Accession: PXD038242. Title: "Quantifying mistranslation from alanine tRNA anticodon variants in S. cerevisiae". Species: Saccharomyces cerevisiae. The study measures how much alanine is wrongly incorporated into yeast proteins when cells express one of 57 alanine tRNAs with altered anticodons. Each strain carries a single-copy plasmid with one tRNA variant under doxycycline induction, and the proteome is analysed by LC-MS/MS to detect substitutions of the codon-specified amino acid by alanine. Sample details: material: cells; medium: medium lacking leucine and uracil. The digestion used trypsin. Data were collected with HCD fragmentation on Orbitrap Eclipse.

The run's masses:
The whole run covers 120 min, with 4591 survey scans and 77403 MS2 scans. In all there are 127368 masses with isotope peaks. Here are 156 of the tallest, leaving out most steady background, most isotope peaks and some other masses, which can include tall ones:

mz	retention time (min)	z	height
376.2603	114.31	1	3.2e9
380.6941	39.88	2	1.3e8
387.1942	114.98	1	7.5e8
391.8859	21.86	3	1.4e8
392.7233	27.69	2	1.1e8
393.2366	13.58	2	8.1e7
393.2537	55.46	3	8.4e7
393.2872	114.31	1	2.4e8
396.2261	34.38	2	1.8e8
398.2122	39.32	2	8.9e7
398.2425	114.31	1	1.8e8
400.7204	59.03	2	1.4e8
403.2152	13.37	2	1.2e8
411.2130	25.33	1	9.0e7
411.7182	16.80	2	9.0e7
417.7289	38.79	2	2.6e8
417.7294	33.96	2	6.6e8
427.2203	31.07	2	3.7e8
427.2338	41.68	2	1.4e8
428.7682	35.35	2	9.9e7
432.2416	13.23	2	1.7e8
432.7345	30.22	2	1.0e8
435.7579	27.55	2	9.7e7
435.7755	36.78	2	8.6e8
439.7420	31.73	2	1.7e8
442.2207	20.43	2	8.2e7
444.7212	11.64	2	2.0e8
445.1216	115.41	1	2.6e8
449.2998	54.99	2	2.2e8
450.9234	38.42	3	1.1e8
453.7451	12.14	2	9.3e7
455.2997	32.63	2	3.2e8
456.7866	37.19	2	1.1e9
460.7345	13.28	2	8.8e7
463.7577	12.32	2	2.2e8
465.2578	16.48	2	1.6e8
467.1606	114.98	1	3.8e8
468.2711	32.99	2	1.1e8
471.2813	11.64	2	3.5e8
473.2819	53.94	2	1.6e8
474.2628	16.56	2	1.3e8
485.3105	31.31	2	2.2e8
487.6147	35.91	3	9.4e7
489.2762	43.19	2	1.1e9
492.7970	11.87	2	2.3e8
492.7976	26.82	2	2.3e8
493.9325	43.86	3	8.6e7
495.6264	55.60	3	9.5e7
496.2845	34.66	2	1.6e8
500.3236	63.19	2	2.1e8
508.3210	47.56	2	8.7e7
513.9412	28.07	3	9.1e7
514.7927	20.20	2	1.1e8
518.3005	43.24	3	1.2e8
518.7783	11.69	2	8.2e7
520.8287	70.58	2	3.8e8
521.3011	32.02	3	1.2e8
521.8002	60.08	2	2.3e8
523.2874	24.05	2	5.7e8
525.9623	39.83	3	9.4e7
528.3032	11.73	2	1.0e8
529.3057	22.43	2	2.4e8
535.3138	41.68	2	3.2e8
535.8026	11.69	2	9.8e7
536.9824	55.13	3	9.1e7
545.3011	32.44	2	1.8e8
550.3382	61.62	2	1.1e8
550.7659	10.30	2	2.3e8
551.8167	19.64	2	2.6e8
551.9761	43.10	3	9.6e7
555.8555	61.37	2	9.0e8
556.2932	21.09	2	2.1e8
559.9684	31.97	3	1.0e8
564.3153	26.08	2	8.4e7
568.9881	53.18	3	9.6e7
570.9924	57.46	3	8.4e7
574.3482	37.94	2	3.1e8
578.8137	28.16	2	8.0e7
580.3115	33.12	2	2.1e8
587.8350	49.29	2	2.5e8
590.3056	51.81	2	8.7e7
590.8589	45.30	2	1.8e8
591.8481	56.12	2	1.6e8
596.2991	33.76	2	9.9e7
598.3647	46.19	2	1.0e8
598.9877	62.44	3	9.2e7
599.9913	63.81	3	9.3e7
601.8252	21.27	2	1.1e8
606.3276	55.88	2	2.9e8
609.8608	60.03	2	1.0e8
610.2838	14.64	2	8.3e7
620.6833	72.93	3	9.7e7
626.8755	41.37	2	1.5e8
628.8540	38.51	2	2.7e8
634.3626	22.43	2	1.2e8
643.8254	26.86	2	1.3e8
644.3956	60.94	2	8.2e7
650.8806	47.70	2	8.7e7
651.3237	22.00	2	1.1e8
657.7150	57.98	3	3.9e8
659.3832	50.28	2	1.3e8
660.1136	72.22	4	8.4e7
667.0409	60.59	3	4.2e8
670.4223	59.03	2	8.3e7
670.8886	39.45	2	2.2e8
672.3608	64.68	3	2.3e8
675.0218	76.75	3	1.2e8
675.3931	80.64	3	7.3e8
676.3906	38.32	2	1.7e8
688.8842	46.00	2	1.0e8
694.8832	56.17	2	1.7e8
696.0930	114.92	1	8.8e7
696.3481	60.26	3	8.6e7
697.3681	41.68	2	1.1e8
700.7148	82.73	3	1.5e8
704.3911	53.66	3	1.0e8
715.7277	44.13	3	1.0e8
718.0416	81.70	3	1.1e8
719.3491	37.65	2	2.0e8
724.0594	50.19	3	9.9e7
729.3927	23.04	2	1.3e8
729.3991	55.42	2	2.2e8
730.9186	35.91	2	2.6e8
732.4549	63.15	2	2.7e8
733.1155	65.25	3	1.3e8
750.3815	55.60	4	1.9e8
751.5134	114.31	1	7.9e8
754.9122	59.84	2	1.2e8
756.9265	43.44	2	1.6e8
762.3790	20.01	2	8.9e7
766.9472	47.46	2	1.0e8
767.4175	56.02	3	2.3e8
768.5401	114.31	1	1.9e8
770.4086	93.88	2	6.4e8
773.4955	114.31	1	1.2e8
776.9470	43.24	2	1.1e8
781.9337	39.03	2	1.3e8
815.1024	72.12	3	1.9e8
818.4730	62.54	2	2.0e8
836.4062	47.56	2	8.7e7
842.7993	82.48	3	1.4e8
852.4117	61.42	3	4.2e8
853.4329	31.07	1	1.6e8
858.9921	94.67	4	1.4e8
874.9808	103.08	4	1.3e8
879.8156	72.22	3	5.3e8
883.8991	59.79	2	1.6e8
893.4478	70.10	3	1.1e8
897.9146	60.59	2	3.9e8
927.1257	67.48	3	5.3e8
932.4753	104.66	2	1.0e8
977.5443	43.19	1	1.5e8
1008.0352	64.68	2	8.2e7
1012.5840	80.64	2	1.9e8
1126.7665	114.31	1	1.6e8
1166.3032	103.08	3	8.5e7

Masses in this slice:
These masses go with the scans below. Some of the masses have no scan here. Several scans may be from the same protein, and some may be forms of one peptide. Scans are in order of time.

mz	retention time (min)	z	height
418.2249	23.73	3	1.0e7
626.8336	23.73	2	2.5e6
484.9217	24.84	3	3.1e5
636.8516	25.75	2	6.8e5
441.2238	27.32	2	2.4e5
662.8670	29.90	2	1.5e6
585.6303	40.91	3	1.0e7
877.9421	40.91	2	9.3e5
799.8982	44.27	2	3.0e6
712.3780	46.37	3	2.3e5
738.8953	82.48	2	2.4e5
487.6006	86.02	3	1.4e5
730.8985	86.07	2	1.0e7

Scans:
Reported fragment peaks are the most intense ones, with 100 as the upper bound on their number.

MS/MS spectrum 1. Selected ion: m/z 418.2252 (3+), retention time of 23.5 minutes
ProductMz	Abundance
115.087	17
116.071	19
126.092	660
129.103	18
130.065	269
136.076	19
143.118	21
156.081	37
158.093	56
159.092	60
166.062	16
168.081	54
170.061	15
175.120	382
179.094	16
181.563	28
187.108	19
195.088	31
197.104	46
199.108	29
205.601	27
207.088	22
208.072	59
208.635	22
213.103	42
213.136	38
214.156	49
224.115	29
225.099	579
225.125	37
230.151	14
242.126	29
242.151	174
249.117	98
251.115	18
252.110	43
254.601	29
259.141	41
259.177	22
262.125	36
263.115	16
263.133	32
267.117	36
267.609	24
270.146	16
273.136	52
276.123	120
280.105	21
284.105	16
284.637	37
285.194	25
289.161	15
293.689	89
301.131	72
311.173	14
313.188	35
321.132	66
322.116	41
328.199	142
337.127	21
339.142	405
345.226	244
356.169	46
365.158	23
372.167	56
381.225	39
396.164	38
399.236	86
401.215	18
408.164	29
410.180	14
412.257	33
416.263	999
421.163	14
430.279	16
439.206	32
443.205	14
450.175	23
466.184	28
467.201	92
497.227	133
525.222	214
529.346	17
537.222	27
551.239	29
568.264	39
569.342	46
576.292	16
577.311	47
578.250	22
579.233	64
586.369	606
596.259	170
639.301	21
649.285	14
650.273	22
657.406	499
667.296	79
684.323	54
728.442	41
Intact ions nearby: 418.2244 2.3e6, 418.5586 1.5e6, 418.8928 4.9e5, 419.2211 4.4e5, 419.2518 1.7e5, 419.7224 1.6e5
Ranking:
  SHNWAAK[Acetyl]AK[Acetyl]R | 90%
Peaks accounted for:
m/z 416.263: y3
m/z 126.092: imm. K(ac)-NH3
m/z 586.369: y4
m/z 225.099: b2
m/z 657.406: y5
m/z 339.142: b3
m/z 175.120: y1
m/z 345.226: y2
m/z 525.222: b4
m/z 242.151: internal AK[Acetyl]
m/z 596.259: b5
m/z 328.199: y2-NH3
m/z 497.227: a4
m/z 293.689: y4^2
m/z 399.236: y3-NH3
m/z 667.296: b6
m/z 301.131: internal NW
m/z 321.132: b3-H2O
m/z 579.233: b5-NH3
m/z 159.092: imm. W
m/z 158.093: y1-NH3
m/z 372.167: internal NWA
m/z 273.136: internal NW-CO
m/z 214.156: internal AK[Acetyl]-CO
m/z 197.104: a2
m/z 569.342: y4-NH3
m/z 252.110: internal HN
m/z 322.116: b3-NH3
m/z 728.442: y6
m/z 568.264: a5
m/z 313.188: internal AAK[Acetyl]
m/z 412.257: internal K[Acetyl]AK[Acetyl]
m/z 254.601: b4-NH3^2
m/z 224.115: internal HN-CO
m/z 208.635: y3^2
m/z 578.250: b5-H2O
m/z 207.088: b2-H2O
m/z 650.273: b6-NH3
m/z 639.301: a6
m/z 143.118: imm. K(ac)
m/z 263.115: b4^2
m/z 443.205: internal NWAA
m/z 649.285: b6-H2O

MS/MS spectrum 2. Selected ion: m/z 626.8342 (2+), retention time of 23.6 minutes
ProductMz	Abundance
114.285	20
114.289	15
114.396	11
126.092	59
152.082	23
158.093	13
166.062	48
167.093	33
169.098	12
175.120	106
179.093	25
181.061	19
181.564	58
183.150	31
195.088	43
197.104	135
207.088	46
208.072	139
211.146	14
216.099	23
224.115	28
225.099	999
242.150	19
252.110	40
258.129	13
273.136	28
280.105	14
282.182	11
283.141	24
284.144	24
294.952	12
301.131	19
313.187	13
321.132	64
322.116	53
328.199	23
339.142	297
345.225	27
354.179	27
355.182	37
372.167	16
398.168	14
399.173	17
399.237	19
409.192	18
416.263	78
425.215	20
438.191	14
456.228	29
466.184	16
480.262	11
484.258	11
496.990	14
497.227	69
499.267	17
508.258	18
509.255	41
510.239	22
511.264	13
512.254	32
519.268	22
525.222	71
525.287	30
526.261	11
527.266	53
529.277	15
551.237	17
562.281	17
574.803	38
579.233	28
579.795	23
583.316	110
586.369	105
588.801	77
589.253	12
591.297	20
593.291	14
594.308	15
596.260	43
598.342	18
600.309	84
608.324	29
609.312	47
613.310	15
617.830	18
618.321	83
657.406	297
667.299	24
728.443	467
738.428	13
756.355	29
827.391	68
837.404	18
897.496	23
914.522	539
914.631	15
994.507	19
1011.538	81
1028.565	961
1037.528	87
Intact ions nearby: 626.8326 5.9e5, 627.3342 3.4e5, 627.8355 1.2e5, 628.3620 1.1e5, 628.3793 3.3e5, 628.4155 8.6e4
The same neutral mass as scan 1, in a different charge state and at about the same time. Recurring here: that scan's b5, b6, y1, y2, y3, y4, y5 and y6.
Ranking:
  SHNWAAK[Acetyl]AK[Acetyl]R | 90%
Peaks accounted for:
m/z 225.099: b2
m/z 1028.565: y8
m/z 914.522: y7
m/z 728.443: y6
m/z 339.142: b3
m/z 657.406: y5
m/z 197.104: a2
m/z 583.316: y9^2
m/z 175.120: y1
m/z 586.369: y4
m/z 618.321: p-NH3^2
m/z 1011.538: y8-NH3
m/z 416.263: y3
m/z 525.222: b4
m/z 497.227: a4
m/z 321.132: b3-H2O
m/z 126.092: imm. K(ac)-NH3
m/z 322.116: b3-NH3
m/z 207.088: b2-H2O
m/z 596.260: b5
m/z 252.110: internal HN
m/z 574.803: y9-NH3^2
m/z 579.233: b5-NH3
m/z 273.136: internal NW-CO
m/z 224.115: internal HN-CO
m/z 345.225: y2
m/z 667.299: b6
m/z 897.496: y7-NH3
m/z 328.199: y2-NH3
m/z 301.131: internal NW
m/z 399.237: y3-NH3
m/z 242.150: internal AK[Acetyl]
m/z 617.830: p-H2O^2
m/z 837.404: b7
m/z 499.267: internal WAAK[Acetyl]
m/z 372.167: internal NWA
m/z 438.191: internal HNW
m/z 313.187: internal AAK[Acetyl]
m/z 158.093: y1-NH3

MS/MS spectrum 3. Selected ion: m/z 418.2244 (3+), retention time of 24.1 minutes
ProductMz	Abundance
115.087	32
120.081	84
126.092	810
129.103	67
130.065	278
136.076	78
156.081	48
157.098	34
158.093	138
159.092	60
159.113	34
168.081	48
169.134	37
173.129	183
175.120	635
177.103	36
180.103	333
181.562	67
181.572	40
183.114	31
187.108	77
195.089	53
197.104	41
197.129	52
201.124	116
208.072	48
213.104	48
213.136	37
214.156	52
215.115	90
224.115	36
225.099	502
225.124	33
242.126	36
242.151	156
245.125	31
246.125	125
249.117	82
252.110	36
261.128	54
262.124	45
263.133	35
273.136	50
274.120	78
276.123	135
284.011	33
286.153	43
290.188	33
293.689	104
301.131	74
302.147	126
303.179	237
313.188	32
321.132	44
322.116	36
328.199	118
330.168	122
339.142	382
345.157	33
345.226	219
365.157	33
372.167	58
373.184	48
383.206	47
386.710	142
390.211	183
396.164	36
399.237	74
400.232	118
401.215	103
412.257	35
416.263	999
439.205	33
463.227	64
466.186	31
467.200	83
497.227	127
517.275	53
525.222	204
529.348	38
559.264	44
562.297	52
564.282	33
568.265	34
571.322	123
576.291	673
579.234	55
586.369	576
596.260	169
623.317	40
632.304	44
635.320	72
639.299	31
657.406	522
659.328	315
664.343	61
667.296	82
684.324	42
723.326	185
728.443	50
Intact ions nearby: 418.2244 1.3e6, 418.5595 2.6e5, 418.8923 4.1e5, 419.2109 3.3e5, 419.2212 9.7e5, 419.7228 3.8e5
Same precursor as scan 1. The peaks in common include scan 1's b6, y1, y2, y3, y4, y4^2, y5 and y6.
Ranking:
  SHNWAAK[Acetyl]AK[Acetyl]R | 90%
Peaks accounted for:
m/z 416.263: y3
m/z 126.092: imm. K(ac)-NH3
m/z 175.120: y1
m/z 586.369: y4
m/z 657.406: y5
m/z 225.099: b2
m/z 339.142: b3
m/z 345.226: y2
m/z 525.222: b4
m/z 596.260: b5
m/z 242.151: internal AK[Acetyl]
m/z 158.093: y1-NH3
m/z 497.227: a4
m/z 328.199: y2-NH3
m/z 293.689: y4^2
m/z 667.296: b6
m/z 399.237: y3-NH3
m/z 301.131: internal NW
m/z 159.092: imm. W
m/z 372.167: internal NWA
m/z 579.234: b5-NH3
m/z 214.156: internal AK[Acetyl]-CO
m/z 273.136: internal NW-CO
m/z 728.443: y6
m/z 321.132: b3-H2O
m/z 197.104: a2
m/z 224.115: internal HN-CO
m/z 322.116: b3-NH3
m/z 252.110: internal HN
m/z 412.257: internal K[Acetyl]AK[Acetyl]
m/z 568.265: a5
m/z 313.188: internal AAK[Acetyl]
m/z 639.299: a6

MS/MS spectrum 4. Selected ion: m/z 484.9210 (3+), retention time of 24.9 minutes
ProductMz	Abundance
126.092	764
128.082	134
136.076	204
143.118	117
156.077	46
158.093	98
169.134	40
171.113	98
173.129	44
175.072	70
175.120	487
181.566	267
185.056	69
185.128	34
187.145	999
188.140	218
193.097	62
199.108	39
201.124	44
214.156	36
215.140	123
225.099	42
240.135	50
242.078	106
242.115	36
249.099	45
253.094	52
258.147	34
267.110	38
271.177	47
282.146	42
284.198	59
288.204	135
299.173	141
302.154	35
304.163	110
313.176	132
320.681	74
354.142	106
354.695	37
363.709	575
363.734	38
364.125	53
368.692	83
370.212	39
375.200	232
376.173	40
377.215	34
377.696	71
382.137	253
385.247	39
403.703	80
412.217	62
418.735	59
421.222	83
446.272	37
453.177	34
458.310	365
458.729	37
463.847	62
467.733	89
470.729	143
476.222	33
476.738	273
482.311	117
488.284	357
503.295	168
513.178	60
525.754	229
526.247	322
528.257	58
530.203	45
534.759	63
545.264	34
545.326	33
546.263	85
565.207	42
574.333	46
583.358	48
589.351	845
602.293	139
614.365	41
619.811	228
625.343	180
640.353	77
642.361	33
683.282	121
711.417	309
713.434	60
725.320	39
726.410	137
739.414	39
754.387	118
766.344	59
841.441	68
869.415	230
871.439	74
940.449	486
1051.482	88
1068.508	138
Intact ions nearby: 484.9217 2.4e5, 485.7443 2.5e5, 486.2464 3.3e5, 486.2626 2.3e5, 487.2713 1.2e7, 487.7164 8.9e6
Ranking:
  TLK[Acetyl]QADEHLAER | 99%
Peaks accounted for:
m/z 187.145: a2
m/z 126.092: imm. K(ac)-NH3
m/z 175.120: y1
m/z 940.449: y8
m/z 488.284: y4
m/z 526.247: y9-NH3^2
m/z 382.137: internal DEH
m/z 375.200: y3
m/z 869.415: y7
m/z 525.754: y9-H2O^2
m/z 619.811: y10^2
m/z 625.343: y5
m/z 470.729: y8^2
m/z 1068.508: y9
m/z 313.176: y5^2
m/z 215.140: b2
m/z 754.387: y6
m/z 143.118: imm. K(ac)
m/z 304.163: y2
m/z 158.093: y1-NH3
m/z 1051.482: y9-NH3
m/z 368.692: y6-H2O^2
m/z 377.696: y6^2
m/z 534.759: y9^2
m/z 364.125: internal DEH-H2O
m/z 385.247: b3
m/z 370.212: internal K[Acetyl]QA
m/z 453.177: internal ADEH

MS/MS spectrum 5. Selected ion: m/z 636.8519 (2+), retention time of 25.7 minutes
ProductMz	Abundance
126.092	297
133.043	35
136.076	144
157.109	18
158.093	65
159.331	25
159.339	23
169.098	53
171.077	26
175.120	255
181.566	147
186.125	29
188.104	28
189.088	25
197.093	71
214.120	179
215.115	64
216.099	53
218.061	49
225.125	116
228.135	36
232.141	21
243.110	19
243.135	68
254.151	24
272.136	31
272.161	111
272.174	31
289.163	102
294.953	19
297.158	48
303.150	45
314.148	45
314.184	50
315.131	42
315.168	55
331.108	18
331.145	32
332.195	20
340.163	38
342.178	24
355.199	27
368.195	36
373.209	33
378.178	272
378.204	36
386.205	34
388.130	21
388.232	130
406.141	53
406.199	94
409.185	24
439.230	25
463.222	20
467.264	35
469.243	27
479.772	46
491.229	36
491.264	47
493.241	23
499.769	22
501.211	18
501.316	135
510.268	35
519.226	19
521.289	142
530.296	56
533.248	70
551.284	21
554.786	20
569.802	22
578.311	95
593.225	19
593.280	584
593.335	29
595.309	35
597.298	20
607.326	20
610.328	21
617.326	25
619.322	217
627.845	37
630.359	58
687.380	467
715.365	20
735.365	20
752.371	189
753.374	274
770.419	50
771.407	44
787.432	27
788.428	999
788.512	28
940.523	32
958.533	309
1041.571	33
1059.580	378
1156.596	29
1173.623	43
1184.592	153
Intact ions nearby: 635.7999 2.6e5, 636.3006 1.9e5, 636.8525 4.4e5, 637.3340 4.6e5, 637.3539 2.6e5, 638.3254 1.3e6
Ranking:
  VNTK[Acetyl]TGEIVNR | 99%
Peaks accounted for:
m/z 788.428: y7
m/z 687.380: y6
m/z 1059.580: y9
m/z 958.533: y8
m/z 126.092: imm. K(ac)-NH3
m/z 175.120: y1
m/z 214.120: b2
m/z 521.289: y9-H2O^2
m/z 501.316: y4
m/z 388.232: y3
m/z 225.125: internal EI-H2O
m/z 272.161: internal TK[Acetyl]
m/z 289.163: y2
m/z 578.311: y10-H2O^2
m/z 197.093: b2-NH3
m/z 243.135: internal EI
m/z 158.093: y1-NH3
m/z 630.359: y5
m/z 530.296: y9^2
m/z 315.168: b3
m/z 216.099: internal NT
m/z 770.419: y7-H2O
m/z 297.158: b3-H2O
m/z 479.772: y8^2
m/z 771.407: y7-NH3
m/z 1173.623: y10
m/z 627.845: p-H2O^2
m/z 467.264: b4-H2O
m/z 386.205: y7-NH3^2
m/z 1041.571: y9-H2O
m/z 373.209: internal TK[Acetyl]T
m/z 940.523: y8-H2O
m/z 272.136: y2-NH3
m/z 1156.596: y10-NH3
m/z 186.125: a2
m/z 188.104: internal NT-CO
m/z 355.199: internal TK[Acetyl]T-H2O
m/z 254.151: internal TK[Acetyl]-H2O
m/z 157.109: y1-H2O

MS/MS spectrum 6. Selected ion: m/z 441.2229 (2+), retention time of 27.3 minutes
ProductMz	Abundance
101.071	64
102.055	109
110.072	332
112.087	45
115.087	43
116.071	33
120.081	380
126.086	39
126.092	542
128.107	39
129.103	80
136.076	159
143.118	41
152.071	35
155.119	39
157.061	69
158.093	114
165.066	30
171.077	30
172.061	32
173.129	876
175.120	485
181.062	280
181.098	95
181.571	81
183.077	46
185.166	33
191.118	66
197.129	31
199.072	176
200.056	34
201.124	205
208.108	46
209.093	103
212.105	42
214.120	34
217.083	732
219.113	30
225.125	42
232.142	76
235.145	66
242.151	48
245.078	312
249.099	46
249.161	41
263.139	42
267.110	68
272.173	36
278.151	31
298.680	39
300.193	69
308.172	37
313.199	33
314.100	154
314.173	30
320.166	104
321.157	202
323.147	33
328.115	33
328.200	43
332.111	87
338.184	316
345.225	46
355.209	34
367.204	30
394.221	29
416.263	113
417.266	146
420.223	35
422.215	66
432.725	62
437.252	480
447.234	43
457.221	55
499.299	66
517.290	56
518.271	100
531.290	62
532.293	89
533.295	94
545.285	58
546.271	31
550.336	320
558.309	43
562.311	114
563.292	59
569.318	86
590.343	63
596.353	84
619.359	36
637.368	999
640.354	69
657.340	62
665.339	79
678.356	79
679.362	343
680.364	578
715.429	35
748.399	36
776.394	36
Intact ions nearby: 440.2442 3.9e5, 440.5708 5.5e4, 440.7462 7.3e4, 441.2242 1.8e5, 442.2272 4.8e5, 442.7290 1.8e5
Ranking:
  DESLVYR | 90%
Peaks accounted for:
m/z 637.368: y5
m/z 217.083: a2
m/z 175.120: y1
m/z 437.252: y3
m/z 550.336: y4
m/z 338.184: y2
m/z 245.078: b2
m/z 321.157: y2-NH3
m/z 136.076: imm. Y
m/z 314.100: b3-H2O
m/z 158.093: y1-NH3
m/z 102.055: imm. E
m/z 332.111: b3
m/z 300.193: internal SLV
m/z 112.087: imm. R-NH3
m/z 619.359: y5-H2O
m/z 748.399: y6-H2O
m/z 420.223: y3-NH3

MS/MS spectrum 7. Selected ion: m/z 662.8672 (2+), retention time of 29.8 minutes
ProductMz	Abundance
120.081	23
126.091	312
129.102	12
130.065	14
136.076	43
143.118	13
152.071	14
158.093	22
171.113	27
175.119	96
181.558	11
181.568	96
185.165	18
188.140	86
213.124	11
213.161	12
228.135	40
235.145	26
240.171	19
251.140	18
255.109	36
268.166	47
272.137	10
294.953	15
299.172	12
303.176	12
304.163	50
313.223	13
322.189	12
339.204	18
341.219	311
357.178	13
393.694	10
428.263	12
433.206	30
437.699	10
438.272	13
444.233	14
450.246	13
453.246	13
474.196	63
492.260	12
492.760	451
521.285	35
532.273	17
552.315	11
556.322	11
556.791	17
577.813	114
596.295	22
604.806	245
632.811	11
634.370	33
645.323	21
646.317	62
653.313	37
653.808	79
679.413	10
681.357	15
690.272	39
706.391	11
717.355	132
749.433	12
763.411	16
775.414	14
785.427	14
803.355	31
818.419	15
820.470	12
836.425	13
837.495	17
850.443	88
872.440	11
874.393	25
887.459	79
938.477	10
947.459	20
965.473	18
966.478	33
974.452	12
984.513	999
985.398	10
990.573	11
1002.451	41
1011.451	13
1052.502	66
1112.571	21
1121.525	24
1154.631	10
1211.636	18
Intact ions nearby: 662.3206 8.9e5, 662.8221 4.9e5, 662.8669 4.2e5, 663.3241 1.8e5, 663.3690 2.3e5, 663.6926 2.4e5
Ranking:
  LGK[Acetyl]PK[Acetyl]ANVEER | 90%
Peaks accounted for:
m/z 984.513: y8
m/z 492.760: y8^2
m/z 126.091: imm. K(ac)-NH3
m/z 341.219: b3
m/z 717.355: y6
m/z 577.813: y9^2
m/z 175.119: y1
m/z 887.459: y7
m/z 646.317: y5
m/z 304.163: y2
m/z 268.166: internal K[Acetyl]P
m/z 228.135: internal GK[Acetyl]
m/z 433.206: y3
m/z 171.113: b2
m/z 158.093: y1-NH3
m/z 240.171: internal K[Acetyl]P-CO
m/z 1211.636: y10
m/z 339.204: internal PK[Acetyl]A
m/z 532.273: y4
m/z 681.357: internal PK[Acetyl]ANVE
m/z 444.233: y7^2
m/z 453.246: internal PK[Acetyl]AN
m/z 313.223: a3
m/z 143.118: a2
m/z 438.272: b4
m/z 552.315: internal PK[Acetyl]ANV
m/z 679.413: b6

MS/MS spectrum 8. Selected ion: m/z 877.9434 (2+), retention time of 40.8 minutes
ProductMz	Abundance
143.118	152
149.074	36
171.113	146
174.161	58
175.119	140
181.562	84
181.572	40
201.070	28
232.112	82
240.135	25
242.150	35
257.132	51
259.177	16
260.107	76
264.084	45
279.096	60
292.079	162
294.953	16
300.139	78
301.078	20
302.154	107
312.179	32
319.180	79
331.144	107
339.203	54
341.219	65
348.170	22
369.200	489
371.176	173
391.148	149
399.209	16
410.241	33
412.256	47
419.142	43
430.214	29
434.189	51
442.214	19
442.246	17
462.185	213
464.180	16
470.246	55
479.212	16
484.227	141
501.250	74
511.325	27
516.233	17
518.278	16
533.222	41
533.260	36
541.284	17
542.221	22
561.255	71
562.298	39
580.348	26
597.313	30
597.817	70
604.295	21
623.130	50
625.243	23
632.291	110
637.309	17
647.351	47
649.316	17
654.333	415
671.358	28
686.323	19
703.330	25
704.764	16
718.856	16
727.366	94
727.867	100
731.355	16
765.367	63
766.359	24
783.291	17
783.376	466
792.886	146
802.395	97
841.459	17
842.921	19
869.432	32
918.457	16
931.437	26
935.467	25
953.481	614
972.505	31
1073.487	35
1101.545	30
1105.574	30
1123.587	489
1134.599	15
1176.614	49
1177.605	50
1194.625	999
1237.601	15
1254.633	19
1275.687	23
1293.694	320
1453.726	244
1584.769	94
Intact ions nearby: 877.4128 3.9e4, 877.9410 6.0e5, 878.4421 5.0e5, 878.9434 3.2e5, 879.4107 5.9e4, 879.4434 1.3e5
Ranking:
  AVMC[Carbamidomethyl]VAK[Acetyl]K[Acetyl]EGLDGHR | 90%
Peaks accounted for:
m/z 1194.625: y10
m/z 953.481: y8
m/z 369.200: y3
m/z 1123.587: y9
m/z 783.376: y7
m/z 654.333: y6
m/z 1293.694: y11
m/z 1453.726: y12
m/z 462.185: b4
m/z 292.079: internal MC[Carbamidomethyl]
m/z 143.118: a2
m/z 391.148: internal VMC[Carbamidomethyl]
m/z 171.113: b2
m/z 792.886: y13^2
m/z 484.227: y4
m/z 175.119: y1
m/z 632.291: b6
m/z 331.144: internal C[Carbamidomethyl]VA
m/z 302.154: b3
m/z 727.867: y12^2+i
m/z 802.395: b7
m/z 727.366: y12^2
m/z 1584.769: y13
m/z 232.112: internal C[Carbamidomethyl]V-CO
m/z 260.107: internal C[Carbamidomethyl]V
m/z 501.250: internal C[Carbamidomethyl]VAK[Acetyl]
m/z 561.255: b5
m/z 597.817: y10^2
m/z 341.219: internal K[Acetyl]K[Acetyl]
m/z 765.367: y7-H2O
m/z 434.189: a4
m/z 1177.605: y10-NH3
m/z 1176.614: y10-H2O
m/z 412.256: internal AK[Acetyl]K[Acetyl]
m/z 647.351: y11^2
m/z 264.084: internal MC[Carbamidomethyl]-CO
m/z 562.298: y9^2
m/z 533.260: a5
m/z 242.150: internal AK[Acetyl]
m/z 312.179: y2
m/z 869.432: p-NH3^2
m/z 972.505: b8
m/z 1101.545: b9
m/z 597.313: y5
m/z 1105.574: y9-H2O
m/z 511.325: internal VAK[Acetyl]K[Acetyl]
m/z 935.467: y8-H2O
m/z 1275.687: y11-H2O
m/z 604.295: a6
m/z 1254.633: b11-NH3
m/z 637.309: y6-NH3
m/z 718.856: y12-NH3^2

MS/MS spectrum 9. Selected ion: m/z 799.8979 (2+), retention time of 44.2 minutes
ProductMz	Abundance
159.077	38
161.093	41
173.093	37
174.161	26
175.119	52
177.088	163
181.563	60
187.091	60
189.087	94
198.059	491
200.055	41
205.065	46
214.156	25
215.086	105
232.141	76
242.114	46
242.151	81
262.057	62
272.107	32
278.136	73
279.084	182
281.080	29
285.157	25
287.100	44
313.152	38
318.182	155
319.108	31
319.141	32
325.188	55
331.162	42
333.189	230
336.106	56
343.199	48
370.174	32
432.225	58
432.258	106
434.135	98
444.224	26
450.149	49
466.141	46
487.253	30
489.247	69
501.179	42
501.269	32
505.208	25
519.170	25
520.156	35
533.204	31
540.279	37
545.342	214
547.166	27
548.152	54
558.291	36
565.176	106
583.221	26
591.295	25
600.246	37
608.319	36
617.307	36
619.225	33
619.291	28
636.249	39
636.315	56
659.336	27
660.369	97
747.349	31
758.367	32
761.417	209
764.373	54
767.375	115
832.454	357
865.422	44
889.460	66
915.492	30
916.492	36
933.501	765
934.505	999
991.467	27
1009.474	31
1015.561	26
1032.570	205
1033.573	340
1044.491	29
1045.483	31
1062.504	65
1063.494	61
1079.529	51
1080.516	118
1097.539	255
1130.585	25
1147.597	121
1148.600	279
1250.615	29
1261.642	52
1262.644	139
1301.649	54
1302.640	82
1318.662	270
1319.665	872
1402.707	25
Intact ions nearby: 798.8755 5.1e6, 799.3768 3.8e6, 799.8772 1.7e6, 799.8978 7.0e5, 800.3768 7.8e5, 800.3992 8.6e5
Ranking:
  FK[Acetyl]NGFQTGSAK[Acetyl]ATSA | 40%
Peaks accounted for:
m/z 177.088: y2
m/z 318.182: b2
m/z 1080.516: b10
m/z 278.136: y3
m/z 489.247: b4
m/z 1062.504: b10-H2O
m/z 1063.494: b10-NH3
m/z 432.225: b3
m/z 636.315: b5
m/z 764.373: b6
m/z 865.422: b7
m/z 331.162: y4-H2O
m/z 159.077: y2-H2O
m/z 608.319: a5
m/z 501.269: y5-H2O
m/z 747.349: b6-NH3
m/z 1009.474: b9
m/z 1250.615: b11
m/z 619.291: b5-NH3
m/z 659.336: y7-H2O
m/z 991.467: b9-H2O

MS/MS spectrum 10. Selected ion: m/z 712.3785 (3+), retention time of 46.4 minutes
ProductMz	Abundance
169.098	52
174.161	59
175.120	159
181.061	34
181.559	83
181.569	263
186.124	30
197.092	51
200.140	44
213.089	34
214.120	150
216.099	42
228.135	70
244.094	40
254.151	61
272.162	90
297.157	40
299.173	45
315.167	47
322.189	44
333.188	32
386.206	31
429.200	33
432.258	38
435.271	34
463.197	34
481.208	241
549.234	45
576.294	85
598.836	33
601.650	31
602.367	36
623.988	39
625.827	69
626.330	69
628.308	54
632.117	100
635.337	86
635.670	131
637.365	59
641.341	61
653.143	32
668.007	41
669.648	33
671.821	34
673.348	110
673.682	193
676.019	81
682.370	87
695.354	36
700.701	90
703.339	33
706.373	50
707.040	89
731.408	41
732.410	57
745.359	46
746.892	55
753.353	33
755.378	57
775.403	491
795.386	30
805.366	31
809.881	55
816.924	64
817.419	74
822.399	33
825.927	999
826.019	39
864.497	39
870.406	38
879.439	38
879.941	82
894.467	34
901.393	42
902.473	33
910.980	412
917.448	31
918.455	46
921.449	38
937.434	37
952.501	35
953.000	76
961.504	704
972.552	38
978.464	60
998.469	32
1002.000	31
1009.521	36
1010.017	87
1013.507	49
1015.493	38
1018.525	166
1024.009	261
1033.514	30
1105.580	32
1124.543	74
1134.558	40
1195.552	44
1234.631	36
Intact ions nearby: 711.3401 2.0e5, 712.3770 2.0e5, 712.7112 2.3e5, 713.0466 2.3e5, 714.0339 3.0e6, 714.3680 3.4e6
Relative to scan 5, this peptide measures about 862.42 Da heavier. The peaks in common include that scan's b2, b3 and y1. Shifted by that mass, divided by the ion's charge: scan 5's y8^2 to 910.980 (y15^2 here), y9^2 to 961.504 (y16^2 here).
Ranking:
  VNTK[Acetyl]TGEIVNRDESLVYR | 99%
Peaks accounted for:
m/z 825.927: y14^2
m/z 961.504: y16^2
m/z 775.403: y13^2
m/z 910.980: y15^2
m/z 1018.525: y17^2
m/z 175.120: y1
m/z 214.120: b2
m/z 272.162: internal TK[Acetyl]
m/z 682.370: y11^2
m/z 1010.017: y17-NH3^2
m/z 576.294: y9^2
m/z 953.000: y16-H2O^2+i
m/z 817.419: y14-NH3^2
m/z 626.330: y10^2+i
m/z 625.827: y10^2
m/z 816.924: y14-H2O^2
m/z 641.341: y16^3
m/z 254.151: internal TK[Acetyl]-H2O
m/z 637.365: y5
m/z 746.892: y12^2
m/z 197.092: b2-NH3
m/z 706.373: p-H2O^3
m/z 315.167: b3
m/z 216.099: internal NT
m/z 1134.558: y9-NH3
m/z 297.157: b3-H2O
m/z 1009.521: y17-H2O^2
m/z 952.501: y16-H2O^2
m/z 902.473: y15-NH3^2
m/z 386.206: internal NTK[Acetyl]
m/z 186.124: a2

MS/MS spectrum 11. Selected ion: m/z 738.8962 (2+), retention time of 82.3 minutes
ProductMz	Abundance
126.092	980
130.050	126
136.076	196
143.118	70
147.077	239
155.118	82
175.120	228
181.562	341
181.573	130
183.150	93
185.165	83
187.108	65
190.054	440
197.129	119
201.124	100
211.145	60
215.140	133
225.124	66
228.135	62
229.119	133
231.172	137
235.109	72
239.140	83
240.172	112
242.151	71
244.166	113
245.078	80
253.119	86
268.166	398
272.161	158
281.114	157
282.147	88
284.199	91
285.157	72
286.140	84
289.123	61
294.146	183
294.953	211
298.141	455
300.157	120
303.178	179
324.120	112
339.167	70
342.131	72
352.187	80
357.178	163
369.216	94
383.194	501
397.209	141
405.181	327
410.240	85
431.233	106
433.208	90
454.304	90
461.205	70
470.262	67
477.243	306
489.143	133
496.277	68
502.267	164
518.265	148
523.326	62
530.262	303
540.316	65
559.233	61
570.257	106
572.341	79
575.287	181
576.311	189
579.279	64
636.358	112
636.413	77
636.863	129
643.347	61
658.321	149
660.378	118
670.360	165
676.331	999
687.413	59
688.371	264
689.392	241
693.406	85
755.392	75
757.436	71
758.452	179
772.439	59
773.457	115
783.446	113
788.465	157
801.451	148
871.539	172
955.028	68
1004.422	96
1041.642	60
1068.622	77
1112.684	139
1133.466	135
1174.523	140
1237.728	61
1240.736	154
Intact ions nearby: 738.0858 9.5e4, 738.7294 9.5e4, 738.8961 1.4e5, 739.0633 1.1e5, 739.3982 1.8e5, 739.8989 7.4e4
Ranking:
  M[Oxidation]SK[Acetyl]LGLIPK[Acetyl]DFQ | 90%
Peaks accounted for:
m/z 676.331: y5
m/z 126.092: imm. K(ac)-NH3
m/z 383.194: internal PK[Acetyl]D
m/z 405.181: b3
m/z 530.262: internal PK[Acetyl]DF
m/z 688.371: b6
m/z 147.077: y1
m/z 294.146: y2
m/z 575.287: b5
m/z 670.360: b6-H2O
m/z 658.321: y5-H2O
m/z 518.265: b4
m/z 801.451: b7
m/z 130.050: y1-NH3
m/z 660.378: a6
m/z 773.457: a7
m/z 783.446: b7-H2O
m/z 284.199: internal LGL
m/z 454.304: internal K[Acetyl]LGL
m/z 433.208: internal K[Acetyl]DF
m/z 1068.622: b9
m/z 143.118: imm. K(ac)
m/z 496.277: internal IPK[Acetyl]D
m/z 579.279: y4

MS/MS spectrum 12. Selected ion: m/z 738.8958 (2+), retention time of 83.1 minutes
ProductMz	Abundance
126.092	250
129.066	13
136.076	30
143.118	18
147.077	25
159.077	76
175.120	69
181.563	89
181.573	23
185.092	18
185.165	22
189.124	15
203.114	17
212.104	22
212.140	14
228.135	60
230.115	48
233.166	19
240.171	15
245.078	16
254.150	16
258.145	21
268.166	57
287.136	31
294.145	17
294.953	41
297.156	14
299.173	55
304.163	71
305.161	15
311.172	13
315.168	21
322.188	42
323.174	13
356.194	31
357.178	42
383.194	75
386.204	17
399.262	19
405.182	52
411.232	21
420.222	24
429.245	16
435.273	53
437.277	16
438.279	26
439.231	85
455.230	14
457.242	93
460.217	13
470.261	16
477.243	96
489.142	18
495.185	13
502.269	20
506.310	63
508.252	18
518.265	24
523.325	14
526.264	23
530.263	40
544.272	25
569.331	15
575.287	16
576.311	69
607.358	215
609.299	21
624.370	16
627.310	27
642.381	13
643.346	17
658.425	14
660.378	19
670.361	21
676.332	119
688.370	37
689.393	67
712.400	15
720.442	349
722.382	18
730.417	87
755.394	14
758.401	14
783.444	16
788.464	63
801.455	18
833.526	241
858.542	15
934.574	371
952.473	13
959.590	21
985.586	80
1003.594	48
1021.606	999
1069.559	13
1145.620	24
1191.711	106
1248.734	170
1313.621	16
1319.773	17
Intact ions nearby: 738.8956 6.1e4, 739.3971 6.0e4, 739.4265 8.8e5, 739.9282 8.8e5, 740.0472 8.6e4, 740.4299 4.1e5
Ranking:
  M[Oxidation]SK[Acetyl]LGLIPK[Acetyl]DFQ | 40%
Peaks accounted for:
m/z 126.092: imm. K(ac)-NH3
m/z 676.332: y5
m/z 405.182: b3
m/z 688.370: b6
m/z 147.077: y1
m/z 518.265: b4
m/z 670.361: b6-H2O
m/z 660.378: a6
m/z 801.455: b7
m/z 143.118: imm. K(ac)
m/z 294.145: y2
m/z 386.204: y6-H2O^2
m/z 575.287: b5
m/z 624.370: b6-CH4SO
m/z 783.444: b7-H2O
m/z 129.066: y1-H2O

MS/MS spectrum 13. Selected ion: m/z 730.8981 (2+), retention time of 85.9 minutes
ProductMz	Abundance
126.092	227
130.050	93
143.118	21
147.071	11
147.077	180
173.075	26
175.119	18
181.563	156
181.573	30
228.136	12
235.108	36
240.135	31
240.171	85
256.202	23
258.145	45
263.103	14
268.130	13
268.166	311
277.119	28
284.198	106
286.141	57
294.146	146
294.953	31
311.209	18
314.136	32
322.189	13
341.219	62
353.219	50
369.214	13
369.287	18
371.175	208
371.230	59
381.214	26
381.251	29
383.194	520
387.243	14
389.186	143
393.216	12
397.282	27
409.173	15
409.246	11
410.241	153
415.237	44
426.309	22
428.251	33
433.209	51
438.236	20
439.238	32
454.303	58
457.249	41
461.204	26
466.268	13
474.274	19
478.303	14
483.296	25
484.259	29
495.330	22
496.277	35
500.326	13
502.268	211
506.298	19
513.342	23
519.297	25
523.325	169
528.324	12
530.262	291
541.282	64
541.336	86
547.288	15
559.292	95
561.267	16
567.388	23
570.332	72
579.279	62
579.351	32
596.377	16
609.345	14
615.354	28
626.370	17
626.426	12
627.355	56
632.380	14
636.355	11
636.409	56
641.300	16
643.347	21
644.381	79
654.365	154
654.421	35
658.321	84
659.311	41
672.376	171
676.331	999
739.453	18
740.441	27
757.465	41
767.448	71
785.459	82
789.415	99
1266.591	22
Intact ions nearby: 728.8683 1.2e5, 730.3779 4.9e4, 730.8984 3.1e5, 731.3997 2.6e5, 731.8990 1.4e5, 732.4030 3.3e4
Against scan 11, the neutral mass is about 16.00 Da lighter. The peaks in common include scan 11's y1, y2, y4 and y5. Moved by the same mass: scan 11's b3 to 389.186, b4 to 502.268, b5 to 559.292, b6 to 672.376, b7 to 785.459.
Ranking:
  MSK[Acetyl]LGLIPK[Acetyl]DFQ | 90%
Peaks accounted for:
m/z 676.331: y5
m/z 383.194: internal PK[Acetyl]D
m/z 268.166: internal PK[Acetyl]
m/z 530.262: internal PK[Acetyl]DF
m/z 126.092: imm. K(ac)-NH3
m/z 502.268: b4
m/z 371.175: b3-H2O
m/z 147.077: y1
m/z 672.376: b6
m/z 654.365: b6-H2O
m/z 294.146: y2
m/z 389.186: b3
m/z 284.198: internal K[Acetyl]L
m/z 789.415: y6
m/z 559.292: b5
m/z 130.050: y1-NH3
m/z 240.171: internal PK[Acetyl]-CO
m/z 658.321: y5-H2O
m/z 785.459: b7
m/z 644.381: a6
m/z 767.448: b7-H2O
m/z 541.282: b5-H2O
m/z 341.219: internal K[Acetyl]LG
m/z 579.279: y4
m/z 371.230: internal SK[Acetyl]L
m/z 454.303: internal K[Acetyl]LGL
m/z 286.141: internal K[Acetyl]D
m/z 433.209: internal K[Acetyl]DF
m/z 353.219: internal SK[Acetyl]L-H2O
m/z 258.145: internal SK[Acetyl]
m/z 659.311: y5-NH3
m/z 757.465: a7
m/z 235.108: internal DF-CO
m/z 496.277: internal IPK[Acetyl]D
m/z 428.251: internal SK[Acetyl]LG
m/z 240.135: internal SK[Acetyl]-H2O
m/z 484.259: b4-H2O
m/z 381.251: internal IPK[Acetyl]
m/z 277.119: y2-NH3
m/z 397.282: internal LGLI
m/z 256.202: internal K[Acetyl]L-CO
m/z 143.118: imm. K(ac)
m/z 474.274: a4
m/z 561.267: y4-H2O
m/z 409.173: y3
m/z 263.103: internal DF

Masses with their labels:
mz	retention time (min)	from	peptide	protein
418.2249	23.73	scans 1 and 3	SHNWAAK[Acetyl]AK[Acetyl]R	RPL37B
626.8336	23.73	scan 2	SHNWAAK[Acetyl]AK[Acetyl]R	RPL37B
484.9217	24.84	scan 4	TLK[Acetyl]QADEHLAER	IMO32
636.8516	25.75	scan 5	VNTK[Acetyl]TGEIVNR	YOS9
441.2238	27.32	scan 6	DESLVYR	YOS9
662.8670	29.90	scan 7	LGK[Acetyl]PK[Acetyl]ANVEER	YOS9
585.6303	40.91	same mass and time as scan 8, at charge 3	AVMC[Carbamidomethyl]VAK[Acetyl]K[Acetyl]EGLDGHR	HIS4
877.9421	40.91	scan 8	AVMC[Carbamidomethyl]VAK[Acetyl]K[Acetyl]EGLDGHR	HIS4
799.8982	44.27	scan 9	FK[Acetyl]NGFQTGSAK[Acetyl]ATSA (only a guess)	RPL37B, if the peptide is right
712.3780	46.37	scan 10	VNTK[Acetyl]TGEIVNRDESLVYR	YOS9
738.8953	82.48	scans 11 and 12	M[Oxidation]SK[Acetyl]LGLIPK[Acetyl]DFQ	HIS4
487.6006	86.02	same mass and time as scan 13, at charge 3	MSK[Acetyl]LGLIPK[Acetyl]DFQ	HIS4
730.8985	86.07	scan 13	MSK[Acetyl]LGLIPK[Acetyl]DFQ	HIS4

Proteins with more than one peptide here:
- Scans 5, 6, 7 and 10: 4 peptides of Protein OS-9 homolog (YOS9, Q99220). These scans cover residues 142-170 of its 542 residues.
- Scans 8, 11 and 13: 2 peptides of Histidine biosynthesis trifunctional protein (HIS4, P00815). These scans cover residues 767-781 and 788-799 of its 799 residues. Scan 12 may belong here too.